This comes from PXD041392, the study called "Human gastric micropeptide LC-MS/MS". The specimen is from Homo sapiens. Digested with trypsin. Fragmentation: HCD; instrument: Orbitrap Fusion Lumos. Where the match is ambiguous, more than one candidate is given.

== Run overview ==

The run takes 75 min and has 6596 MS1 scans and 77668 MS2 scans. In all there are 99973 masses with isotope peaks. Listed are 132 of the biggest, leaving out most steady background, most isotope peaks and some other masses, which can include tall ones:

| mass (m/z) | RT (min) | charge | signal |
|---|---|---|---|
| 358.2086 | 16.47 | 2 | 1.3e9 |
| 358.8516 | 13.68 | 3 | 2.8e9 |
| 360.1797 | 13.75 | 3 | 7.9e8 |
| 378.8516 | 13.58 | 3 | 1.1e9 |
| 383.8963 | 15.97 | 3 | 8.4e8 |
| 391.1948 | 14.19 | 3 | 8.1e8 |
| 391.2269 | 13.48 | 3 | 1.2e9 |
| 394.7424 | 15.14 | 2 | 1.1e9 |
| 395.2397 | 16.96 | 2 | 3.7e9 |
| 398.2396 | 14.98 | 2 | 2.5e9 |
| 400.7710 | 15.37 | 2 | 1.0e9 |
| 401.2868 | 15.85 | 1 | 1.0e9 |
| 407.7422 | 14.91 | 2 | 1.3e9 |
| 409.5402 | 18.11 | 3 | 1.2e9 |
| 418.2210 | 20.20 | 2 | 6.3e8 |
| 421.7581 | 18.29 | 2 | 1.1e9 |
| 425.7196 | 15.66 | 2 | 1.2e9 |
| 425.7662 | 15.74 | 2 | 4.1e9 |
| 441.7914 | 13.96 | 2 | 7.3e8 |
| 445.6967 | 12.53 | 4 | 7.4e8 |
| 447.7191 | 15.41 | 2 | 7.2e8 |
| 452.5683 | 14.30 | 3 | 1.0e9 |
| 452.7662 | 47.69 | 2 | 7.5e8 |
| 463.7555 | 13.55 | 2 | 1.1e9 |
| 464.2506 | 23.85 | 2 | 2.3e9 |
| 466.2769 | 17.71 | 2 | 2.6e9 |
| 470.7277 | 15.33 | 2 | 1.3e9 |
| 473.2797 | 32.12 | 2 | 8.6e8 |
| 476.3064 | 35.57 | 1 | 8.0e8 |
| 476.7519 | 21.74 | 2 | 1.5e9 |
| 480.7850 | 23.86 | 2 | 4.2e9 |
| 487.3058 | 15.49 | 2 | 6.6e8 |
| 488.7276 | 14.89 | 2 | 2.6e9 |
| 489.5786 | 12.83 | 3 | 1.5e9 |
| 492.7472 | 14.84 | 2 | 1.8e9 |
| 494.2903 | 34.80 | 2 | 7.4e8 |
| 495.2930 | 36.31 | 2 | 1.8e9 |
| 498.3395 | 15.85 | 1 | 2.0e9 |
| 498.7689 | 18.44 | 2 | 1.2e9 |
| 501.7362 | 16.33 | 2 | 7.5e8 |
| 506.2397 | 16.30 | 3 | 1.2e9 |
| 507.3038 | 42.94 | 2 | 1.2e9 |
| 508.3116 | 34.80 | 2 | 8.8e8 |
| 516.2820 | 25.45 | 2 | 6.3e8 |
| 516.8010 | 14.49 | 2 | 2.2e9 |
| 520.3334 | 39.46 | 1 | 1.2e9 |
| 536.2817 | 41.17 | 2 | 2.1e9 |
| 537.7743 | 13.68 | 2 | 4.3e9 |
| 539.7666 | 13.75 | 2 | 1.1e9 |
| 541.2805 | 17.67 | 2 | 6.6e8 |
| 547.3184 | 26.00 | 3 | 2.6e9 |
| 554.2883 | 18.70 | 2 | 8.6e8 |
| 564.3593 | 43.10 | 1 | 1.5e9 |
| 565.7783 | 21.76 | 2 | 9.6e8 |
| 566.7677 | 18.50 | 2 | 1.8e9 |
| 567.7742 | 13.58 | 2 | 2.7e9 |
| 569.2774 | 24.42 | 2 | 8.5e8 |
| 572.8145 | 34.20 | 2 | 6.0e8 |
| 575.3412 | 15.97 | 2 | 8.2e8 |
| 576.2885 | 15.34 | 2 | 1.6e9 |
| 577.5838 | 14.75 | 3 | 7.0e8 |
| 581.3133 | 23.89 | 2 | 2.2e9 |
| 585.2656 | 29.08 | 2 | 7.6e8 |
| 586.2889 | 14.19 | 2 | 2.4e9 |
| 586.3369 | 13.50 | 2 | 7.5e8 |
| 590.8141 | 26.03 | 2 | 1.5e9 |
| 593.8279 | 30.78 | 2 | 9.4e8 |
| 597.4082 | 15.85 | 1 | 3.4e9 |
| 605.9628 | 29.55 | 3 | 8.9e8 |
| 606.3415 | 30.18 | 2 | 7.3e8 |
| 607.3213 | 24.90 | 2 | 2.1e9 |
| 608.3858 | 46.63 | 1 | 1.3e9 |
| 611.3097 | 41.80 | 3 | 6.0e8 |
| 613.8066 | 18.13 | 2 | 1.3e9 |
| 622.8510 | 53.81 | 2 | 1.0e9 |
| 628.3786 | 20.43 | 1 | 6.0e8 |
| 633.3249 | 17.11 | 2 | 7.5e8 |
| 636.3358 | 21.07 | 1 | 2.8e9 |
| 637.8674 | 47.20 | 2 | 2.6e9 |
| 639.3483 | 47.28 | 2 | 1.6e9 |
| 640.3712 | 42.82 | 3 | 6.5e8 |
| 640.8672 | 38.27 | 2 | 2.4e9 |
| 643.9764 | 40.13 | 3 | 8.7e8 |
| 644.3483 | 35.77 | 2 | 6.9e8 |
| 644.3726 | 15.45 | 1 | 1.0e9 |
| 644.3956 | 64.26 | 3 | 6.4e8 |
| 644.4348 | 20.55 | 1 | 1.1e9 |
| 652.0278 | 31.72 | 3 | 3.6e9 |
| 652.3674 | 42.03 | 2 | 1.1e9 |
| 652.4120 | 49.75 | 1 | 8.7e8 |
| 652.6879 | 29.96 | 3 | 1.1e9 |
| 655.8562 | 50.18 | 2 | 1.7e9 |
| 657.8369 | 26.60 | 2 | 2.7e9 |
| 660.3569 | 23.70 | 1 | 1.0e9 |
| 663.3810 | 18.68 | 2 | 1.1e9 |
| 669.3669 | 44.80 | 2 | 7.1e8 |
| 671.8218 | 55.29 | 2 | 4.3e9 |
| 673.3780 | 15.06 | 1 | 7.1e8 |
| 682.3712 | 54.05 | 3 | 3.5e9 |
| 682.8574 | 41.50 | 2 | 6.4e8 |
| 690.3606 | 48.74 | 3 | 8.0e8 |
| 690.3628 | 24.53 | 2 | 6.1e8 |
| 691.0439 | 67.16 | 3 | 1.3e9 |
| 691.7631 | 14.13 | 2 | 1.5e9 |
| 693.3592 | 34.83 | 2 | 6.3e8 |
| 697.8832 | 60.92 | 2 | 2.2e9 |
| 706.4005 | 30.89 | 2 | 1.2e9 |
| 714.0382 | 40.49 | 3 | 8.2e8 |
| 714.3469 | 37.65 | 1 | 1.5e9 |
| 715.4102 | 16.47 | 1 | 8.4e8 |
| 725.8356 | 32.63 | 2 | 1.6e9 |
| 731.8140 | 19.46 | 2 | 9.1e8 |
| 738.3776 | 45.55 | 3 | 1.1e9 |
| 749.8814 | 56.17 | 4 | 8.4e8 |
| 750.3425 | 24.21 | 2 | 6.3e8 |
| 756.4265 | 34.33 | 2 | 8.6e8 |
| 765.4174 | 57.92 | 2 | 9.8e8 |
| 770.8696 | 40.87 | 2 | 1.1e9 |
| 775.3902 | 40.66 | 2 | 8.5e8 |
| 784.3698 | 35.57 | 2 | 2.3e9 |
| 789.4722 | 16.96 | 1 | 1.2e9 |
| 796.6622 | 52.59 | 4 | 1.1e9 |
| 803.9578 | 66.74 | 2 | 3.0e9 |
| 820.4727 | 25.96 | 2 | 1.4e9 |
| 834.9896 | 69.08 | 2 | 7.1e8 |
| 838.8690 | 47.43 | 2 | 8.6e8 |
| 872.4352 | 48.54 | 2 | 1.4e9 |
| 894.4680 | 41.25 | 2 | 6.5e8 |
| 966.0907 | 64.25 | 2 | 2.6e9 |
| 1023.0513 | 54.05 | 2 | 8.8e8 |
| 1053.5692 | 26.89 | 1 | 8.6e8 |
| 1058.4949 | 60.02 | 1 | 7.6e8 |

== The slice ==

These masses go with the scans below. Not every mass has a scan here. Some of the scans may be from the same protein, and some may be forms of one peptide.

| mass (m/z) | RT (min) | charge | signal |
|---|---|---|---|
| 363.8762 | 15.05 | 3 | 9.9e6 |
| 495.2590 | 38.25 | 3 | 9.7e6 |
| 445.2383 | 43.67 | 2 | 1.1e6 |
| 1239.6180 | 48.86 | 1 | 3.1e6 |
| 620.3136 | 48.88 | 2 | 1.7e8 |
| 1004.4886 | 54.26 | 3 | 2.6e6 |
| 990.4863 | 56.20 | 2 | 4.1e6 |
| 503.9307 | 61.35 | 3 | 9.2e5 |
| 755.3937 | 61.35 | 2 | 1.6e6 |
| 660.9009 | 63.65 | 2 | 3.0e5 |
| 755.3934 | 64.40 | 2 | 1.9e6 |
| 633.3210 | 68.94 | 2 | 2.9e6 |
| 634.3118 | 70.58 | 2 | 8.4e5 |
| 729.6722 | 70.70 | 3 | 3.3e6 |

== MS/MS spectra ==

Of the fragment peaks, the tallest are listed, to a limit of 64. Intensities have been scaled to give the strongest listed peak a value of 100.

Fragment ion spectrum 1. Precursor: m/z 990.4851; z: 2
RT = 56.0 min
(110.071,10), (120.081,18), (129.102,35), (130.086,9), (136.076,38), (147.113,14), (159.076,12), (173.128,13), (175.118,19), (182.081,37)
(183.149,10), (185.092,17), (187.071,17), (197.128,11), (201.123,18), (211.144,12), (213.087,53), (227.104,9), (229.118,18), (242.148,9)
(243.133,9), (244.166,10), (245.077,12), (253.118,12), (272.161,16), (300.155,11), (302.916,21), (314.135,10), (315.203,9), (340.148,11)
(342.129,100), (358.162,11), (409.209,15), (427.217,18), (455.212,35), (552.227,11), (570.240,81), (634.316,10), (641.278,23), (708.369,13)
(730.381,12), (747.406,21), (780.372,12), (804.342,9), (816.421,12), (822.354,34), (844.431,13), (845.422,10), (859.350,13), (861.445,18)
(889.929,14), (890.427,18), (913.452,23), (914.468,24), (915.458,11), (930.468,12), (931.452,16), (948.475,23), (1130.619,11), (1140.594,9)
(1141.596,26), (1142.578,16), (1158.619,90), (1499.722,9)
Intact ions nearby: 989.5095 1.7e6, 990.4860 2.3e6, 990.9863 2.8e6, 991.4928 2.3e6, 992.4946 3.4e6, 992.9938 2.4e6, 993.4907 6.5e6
Possible peptides: {"KLDNYLNSPLPDEIDAY": "firm"}
Source protein: Chloride intracellular channel protein 6 (CLIC6, Q96NY7)
Peak identities:
y1: 182.081
y2: 253.118
y7: 822.354
b5: 634.316
b6: 747.406
b7: 861.445
b8: 948.475
b10: 1158.619
b13: 1499.722
y7-H2O: 804.342
b6-NH3: 730.381
b7-NH3: 844.431
b8-H2O: 930.468
b8-NH3: 931.452
b10-H2O: 1140.594
b10-NH3: 1141.596
a10: 1130.619
int. IDA: 300.155
int. DEI-H2O: 340.148
int. PDE: 342.129
int. DEI: 358.162
int. LPDE: 455.212
int. PDEID: 570.240
int. PDEIDA: 641.278
imm Y: 136.076

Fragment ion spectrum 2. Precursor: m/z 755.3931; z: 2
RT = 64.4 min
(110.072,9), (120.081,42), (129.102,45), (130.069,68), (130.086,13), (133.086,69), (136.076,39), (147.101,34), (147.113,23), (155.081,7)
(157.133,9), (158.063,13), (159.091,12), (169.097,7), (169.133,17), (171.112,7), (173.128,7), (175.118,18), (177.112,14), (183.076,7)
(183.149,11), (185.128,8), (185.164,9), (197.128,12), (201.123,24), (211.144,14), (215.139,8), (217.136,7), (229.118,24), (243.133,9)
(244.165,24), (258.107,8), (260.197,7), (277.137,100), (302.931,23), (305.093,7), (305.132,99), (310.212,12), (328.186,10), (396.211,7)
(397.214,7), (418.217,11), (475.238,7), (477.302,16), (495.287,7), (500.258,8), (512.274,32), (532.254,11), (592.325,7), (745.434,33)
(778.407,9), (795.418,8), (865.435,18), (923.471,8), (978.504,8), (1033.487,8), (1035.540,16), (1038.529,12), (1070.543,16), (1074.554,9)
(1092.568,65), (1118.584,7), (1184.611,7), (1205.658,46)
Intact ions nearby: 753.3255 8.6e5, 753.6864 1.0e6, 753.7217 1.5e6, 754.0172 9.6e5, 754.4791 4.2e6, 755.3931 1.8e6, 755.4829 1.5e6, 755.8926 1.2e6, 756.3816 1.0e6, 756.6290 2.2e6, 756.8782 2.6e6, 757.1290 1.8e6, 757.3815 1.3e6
Possible peptides: {"(+26.02)-MFIGGLSWDTTKK": "good"}
Source protein: Heterogeneous nuclear ribonucleoprotein D0 (HNRNPD, Q14103)
Peak identities:
y1: 147.113
y4: 477.302
y5: 592.325
y6: 778.407
y7: 865.435
y9: 1035.540
y10: 1092.568
y11: 1205.658
b1: 158.063
b2: 305.132
b3: 418.217
b4: 475.238
b5: 532.254
b9: 1033.487
y1-H2O: 129.102
y1-NH3: 130.086
y10-H2O: 1074.554
a1: 130.069
a2: 277.137
int. IG: 171.112
int. LS-CO: 173.128
int. LS: 201.123
imm F: 120.081
imm W: 159.091

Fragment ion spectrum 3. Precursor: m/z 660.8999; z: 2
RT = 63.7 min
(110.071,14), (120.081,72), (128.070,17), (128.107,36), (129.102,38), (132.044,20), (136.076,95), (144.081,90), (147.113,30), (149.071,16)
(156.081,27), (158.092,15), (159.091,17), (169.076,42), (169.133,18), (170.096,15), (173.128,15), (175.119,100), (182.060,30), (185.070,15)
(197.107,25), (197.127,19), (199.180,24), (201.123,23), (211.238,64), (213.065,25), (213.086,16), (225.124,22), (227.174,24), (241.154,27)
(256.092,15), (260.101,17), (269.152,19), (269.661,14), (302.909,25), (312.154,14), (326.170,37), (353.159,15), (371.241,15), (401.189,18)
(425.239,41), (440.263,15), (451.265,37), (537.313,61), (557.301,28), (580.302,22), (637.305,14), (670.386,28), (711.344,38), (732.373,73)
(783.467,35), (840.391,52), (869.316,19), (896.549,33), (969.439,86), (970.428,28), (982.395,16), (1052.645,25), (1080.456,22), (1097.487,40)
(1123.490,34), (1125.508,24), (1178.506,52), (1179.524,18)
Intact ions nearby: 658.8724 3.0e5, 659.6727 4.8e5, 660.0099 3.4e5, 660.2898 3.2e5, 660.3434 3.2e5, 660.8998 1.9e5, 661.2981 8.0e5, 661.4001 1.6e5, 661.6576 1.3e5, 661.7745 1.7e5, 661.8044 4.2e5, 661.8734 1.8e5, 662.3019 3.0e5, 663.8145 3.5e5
Possible peptides: {"(+26.02)-IEGVLLLGEPVR": "good"}
Source protein: Haloacid dehalogenase-like hydrolase domain-containing 5 (HDHD5, Q9BXW7)
Peak identities:
y1: 175.119
y3: 371.241
y5: 557.301
y6: 670.386
y7: 783.467
y8: 896.549
y10: 1052.645
b2: 269.152
b3: 326.170
b4: 425.239
y1-NH3: 158.092
y8-NH3²⁺: 440.263
a2: 241.154

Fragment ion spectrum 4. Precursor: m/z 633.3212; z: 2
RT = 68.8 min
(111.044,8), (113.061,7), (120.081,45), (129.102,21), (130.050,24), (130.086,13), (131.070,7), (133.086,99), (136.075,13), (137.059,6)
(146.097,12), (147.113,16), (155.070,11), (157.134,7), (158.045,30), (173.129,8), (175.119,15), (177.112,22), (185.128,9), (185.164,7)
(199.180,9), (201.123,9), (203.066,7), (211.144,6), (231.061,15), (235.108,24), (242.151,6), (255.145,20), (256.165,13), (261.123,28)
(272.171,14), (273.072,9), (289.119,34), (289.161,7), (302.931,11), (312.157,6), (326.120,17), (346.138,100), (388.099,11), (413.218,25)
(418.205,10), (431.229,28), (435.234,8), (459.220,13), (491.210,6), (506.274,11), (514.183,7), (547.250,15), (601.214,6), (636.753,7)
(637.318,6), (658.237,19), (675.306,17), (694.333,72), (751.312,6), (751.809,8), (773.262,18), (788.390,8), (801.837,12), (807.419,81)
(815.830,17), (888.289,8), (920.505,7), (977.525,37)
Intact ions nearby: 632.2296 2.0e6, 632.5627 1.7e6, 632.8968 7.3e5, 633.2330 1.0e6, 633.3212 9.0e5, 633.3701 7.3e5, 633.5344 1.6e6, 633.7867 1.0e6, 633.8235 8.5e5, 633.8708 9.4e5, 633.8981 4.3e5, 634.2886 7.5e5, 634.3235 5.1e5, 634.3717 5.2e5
Possible peptides: {"(+26.02)-FDGILGMAYPR": "good"}
Source protein: Cathepsin D (CTSD, P07339)
Peak identities:
y1: 175.119
y2: 272.171
y3: 435.234
y4: 506.274
y5: 637.318
y6: 694.333
y7: 807.419
y8: 920.505
y9: 977.525
b2: 289.119
b3: 346.138
b4: 459.220
y2-NH3: 255.145
y3-NH3: 418.205
a1: 146.097
a2: 261.123
a4: 431.229
int. AY: 235.108
imm F: 120.081
imm Y: 136.075

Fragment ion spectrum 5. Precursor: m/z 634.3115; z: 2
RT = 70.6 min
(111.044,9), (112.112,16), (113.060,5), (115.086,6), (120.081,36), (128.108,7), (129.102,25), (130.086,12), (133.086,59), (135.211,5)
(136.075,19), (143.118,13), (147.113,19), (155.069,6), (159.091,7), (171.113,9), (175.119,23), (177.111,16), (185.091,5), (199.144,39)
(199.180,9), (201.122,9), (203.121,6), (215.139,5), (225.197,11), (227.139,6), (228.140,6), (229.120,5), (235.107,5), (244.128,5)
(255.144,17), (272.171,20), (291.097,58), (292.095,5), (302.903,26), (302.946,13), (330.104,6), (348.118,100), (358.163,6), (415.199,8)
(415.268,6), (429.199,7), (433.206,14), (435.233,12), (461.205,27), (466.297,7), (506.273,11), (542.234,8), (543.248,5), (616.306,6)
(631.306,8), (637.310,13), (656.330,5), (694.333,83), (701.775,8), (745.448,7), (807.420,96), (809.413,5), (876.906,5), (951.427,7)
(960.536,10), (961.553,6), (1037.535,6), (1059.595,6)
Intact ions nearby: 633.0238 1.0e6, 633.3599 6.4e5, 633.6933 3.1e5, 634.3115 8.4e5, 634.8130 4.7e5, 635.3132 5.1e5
Compared with scan 4, this peptide measures about 1.98 Da heavier. Recurring here: that scan's y1, y2, y3, y4, y5, y6 and y7. Shifted by that mass: that scan's b2 to 291.097, b3 to 348.118, b4 to 461.205.
Possible peptides: {"(+27.99)-FDGILGMAYPR": "good"}
Source protein: Cathepsin D (CTSD, P07339)
Peak identities:
y1: 175.119
y2: 272.171
y3: 435.233
y4: 506.273
y5: 637.310
y6: 694.333
y7: 807.420
b2: 291.097
b3: 348.118
b4: 461.205
b6: 631.306
y2-NH3: 255.144
b3-H2O: 330.104
a4: 433.206
int. GI-CO: 143.118
int. GI: 171.113
int. AY: 235.107
imm F: 120.081
imm Y: 136.075

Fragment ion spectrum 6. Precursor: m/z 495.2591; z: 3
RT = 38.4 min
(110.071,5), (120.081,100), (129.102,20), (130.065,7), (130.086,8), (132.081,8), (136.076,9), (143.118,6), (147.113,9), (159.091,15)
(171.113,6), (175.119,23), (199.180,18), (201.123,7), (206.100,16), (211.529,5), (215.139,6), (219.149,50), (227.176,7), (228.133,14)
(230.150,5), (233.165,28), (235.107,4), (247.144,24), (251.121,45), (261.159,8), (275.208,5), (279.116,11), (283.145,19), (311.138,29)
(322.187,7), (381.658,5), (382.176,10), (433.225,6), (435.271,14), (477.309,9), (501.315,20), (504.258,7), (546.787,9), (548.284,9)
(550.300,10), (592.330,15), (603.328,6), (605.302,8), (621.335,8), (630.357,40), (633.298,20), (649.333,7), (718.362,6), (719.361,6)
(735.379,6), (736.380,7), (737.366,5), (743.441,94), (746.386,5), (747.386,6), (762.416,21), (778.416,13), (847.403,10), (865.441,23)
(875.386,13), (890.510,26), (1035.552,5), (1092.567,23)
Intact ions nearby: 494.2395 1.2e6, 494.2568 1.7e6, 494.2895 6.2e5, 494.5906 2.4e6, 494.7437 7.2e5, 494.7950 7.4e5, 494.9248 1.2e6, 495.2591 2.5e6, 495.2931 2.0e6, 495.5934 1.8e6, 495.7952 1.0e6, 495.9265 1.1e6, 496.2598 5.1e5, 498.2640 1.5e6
Relative to scan 2, the neutral mass is about 26.02 Da lighter. Shared peaks include scan 2's y1, y5, y6, y7, y9 and y10. Shifted by that mass: that scan's b2 to 279.116.
Possible peptides: {"MFIGGLSWDTTKK": "firm"}
Source protein: Heterogeneous nuclear ribonucleoprotein D0 (HNRNPD, Q14103)
Peak identities:
y1: 147.113
y2: 275.208
y5: 592.330
y6: 778.416
y7: 865.441
y7²⁺: 433.225
y9: 1035.552
y10: 1092.567
y10²⁺: 546.787
y11²⁺: 603.328
b2: 279.116
y1-H2O: 129.102
y1-NH3: 130.086
y4-H2O²⁺: 230.150
a2: 251.121
int. IGG: 228.133
imm F: 120.081
imm W: 159.091

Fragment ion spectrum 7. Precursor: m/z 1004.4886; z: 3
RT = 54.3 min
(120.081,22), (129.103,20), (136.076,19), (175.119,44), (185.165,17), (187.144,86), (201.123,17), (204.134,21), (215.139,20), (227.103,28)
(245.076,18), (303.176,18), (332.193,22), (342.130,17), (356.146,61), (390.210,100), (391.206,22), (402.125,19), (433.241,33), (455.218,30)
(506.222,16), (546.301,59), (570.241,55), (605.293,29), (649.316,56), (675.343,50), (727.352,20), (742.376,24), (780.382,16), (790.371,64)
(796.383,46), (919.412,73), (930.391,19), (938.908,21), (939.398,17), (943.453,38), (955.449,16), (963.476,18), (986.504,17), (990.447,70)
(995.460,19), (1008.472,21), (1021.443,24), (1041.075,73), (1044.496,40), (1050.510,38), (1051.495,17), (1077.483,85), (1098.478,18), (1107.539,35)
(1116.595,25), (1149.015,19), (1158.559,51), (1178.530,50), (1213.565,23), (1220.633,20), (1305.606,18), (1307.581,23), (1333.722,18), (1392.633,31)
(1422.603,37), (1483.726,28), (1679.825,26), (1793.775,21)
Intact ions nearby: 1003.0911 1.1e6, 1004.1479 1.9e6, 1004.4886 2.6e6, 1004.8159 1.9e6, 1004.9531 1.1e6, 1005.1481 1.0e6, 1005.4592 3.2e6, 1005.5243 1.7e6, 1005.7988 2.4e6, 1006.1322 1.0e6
Possible peptides: {"KLDNYLNSPLPDEIDAYSTEDVTVSGR": "tentative"}
Source protein: Chloride intracellular channel protein 6 (CLIC6, Q96NY7), if the peptide is right
Peak identities:
y1: 175.119
y9: 963.476
y10: 1050.510
y11: 1213.565
imm Y: 136.076

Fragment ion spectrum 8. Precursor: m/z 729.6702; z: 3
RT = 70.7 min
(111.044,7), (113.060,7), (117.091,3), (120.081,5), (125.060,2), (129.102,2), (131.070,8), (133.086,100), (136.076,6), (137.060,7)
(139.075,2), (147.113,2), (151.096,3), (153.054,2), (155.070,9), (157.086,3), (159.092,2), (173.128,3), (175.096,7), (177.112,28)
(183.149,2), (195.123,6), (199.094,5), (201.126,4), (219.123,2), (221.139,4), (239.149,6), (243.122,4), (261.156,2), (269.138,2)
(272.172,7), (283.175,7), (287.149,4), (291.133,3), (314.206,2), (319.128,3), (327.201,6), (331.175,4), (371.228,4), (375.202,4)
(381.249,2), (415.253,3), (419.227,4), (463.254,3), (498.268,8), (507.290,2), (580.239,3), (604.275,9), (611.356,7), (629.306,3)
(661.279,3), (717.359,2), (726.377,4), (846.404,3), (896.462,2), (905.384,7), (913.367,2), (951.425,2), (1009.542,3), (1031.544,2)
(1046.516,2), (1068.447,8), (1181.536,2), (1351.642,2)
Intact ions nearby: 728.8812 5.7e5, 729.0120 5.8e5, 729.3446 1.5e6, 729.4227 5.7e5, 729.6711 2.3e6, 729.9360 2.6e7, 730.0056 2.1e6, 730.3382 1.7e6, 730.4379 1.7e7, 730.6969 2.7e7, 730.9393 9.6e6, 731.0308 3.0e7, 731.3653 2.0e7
Possible peptides: {"(+26.02)-EYFGGFGEVESIELPMDNK": "tentative"}
Source protein: Heterogeneous nuclear ribonucleoprotein D0 (HNRNPD, Q14103), if the peptide is right
Peak identities:
y1: 147.113
y2: 261.156
y5: 604.275
y6: 717.359
y7: 846.404
y9: 1046.516
b2: 319.128
b5: 580.239
b8: 913.367
y1-H2O: 129.102
y11-NH3²⁺: 629.306
a2: 291.133
imm F: 120.081
imm Y: 136.076

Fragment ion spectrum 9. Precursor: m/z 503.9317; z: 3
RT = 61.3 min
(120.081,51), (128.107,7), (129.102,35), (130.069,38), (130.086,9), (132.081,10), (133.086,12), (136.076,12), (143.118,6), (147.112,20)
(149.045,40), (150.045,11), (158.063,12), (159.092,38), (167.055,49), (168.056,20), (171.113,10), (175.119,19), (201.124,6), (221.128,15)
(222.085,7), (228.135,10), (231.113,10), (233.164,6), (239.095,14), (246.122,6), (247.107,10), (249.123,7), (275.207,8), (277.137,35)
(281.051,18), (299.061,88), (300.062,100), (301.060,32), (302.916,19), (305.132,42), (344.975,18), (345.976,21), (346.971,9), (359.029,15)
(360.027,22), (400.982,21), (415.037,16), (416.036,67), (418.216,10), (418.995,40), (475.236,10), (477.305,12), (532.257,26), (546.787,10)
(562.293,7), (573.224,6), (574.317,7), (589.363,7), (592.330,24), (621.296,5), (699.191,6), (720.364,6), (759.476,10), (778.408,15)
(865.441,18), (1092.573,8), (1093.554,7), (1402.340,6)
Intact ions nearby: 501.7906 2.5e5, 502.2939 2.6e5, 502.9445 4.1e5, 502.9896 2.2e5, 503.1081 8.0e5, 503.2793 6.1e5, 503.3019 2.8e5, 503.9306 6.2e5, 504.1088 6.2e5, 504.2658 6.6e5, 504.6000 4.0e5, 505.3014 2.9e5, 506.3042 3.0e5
The same neutral mass as scan 2, at another charge, but 3 min earlier. Recurring here: that scan's b4, b5, y1, y4, y5, y6, y7 and y10.
Possible peptides: {"(+26.02)-MFIGGLSWDTTKK": "good"}
Source protein: Heterogeneous nuclear ribonucleoprotein D0 (HNRNPD, Q14103)
Peak identities:
y1: 147.112
y2: 275.207
y4: 477.305
y5: 592.330
y6: 778.408
y7: 865.441
y10: 1092.573
y10²⁺: 546.787
b1: 158.063
b2: 305.132
b3: 418.216
b4: 475.236
b5: 532.257
y1-H2O: 129.102
y1-NH3: 130.086
y5-H2O: 574.317
a1: 130.069
a2: 277.137
int. IGG: 228.135
imm F: 120.081
imm W: 159.092

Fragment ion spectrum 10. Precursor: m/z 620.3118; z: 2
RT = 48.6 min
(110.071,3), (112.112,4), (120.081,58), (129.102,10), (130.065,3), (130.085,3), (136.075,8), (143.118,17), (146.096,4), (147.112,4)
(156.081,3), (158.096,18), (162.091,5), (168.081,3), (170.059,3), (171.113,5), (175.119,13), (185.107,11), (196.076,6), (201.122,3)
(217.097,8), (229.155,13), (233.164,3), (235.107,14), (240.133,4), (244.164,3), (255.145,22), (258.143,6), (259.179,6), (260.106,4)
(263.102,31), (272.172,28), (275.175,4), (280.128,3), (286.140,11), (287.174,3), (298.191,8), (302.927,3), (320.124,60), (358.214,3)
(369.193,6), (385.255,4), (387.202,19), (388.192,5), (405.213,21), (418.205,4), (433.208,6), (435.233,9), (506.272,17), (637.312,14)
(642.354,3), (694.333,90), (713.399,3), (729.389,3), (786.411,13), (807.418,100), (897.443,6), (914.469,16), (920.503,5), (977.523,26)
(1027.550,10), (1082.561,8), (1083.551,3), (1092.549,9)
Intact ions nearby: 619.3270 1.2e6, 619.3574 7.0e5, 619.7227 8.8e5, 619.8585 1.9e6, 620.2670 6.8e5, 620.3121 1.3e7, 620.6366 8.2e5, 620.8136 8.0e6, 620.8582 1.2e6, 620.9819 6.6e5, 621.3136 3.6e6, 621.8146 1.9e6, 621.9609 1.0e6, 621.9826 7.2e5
Against scan 4, this peptide measures about 26.02 Da lighter. Shared peaks include that scan's y2, y3, y4, y5, y6, y7, y8 and y9. Shifted by that mass: scan 4's b2 to 263.102, b3 to 320.124, b4 to 433.208.
Possible peptides: {"FDGILGMAYPR": "firm"}
Source protein: Cathepsin D (CTSD, P07339)
Peak identities:
y1: 175.119
y2: 272.172
y3: 435.233
y4: 506.272
y5: 637.312
y6: 694.333
y7: 807.418
y8: 920.503
y9: 977.523
y10: 1092.549
b2: 263.102
b3: 320.124
b4: 433.208
y2-NH3: 255.145
y3-NH3: 418.205
a2: 235.107
a4: 405.213
int. GI-CO: 143.118
int. GI: 171.113
int. GMA: 260.106
int. DGI: 286.140
imm F: 120.081
imm Y: 136.075

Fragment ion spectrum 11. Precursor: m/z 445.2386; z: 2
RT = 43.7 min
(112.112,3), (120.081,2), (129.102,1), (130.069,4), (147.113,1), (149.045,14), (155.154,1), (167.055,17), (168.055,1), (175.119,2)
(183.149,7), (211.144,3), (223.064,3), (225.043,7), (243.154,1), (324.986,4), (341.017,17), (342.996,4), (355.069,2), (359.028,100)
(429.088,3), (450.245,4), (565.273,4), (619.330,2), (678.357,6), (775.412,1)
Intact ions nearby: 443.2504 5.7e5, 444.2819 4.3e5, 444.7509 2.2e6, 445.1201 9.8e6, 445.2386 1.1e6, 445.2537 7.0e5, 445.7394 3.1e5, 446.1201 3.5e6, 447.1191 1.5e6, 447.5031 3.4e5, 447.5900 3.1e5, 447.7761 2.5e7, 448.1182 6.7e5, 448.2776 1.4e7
Possible peptides: {"(+26.02)-MLTELEK": "tentative"}
Source protein: Protein S100-A8 (S100A8, P05109), if the peptide is right
Peak identities:
y1: 147.113
y5: 619.330
y1-H2O: 129.102
a1: 130.069
a2: 243.154

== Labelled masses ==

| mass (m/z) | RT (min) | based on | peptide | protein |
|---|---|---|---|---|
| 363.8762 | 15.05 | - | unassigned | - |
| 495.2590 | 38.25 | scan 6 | MFIGGLSWDTTKK | HNRNPD |
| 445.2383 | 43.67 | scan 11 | (+26.02)-MLTELEK (only a guess) | S100A8, if the peptide is right |
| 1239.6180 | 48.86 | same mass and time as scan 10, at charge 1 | FDGILGMAYPR | CTSD |
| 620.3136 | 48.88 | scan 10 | FDGILGMAYPR | CTSD |
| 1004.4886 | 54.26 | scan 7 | KLDNYLNSPLPDEIDAYSTEDVTVSGR (uncertain) | CLIC6, if the peptide is right |
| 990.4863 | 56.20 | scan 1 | KLDNYLNSPLPDEIDAY | CLIC6 |
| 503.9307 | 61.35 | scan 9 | (+26.02)-MFIGGLSWDTTKK | HNRNPD |
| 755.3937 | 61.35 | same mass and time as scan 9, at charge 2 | (+26.02)-MFIGGLSWDTTKK | HNRNPD |
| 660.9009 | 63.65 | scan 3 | (+26.02)-IEGVLLLGEPVR | HDHD5 |
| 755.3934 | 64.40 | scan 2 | (+26.02)-MFIGGLSWDTTKK | HNRNPD |
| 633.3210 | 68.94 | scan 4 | (+26.02)-FDGILGMAYPR | CTSD |
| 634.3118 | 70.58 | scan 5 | (+27.99)-FDGILGMAYPR | CTSD |
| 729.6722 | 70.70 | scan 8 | (+26.02)-EYFGGFGEVESIELPMDNK (only a guess) | HNRNPD, if the peptide is right |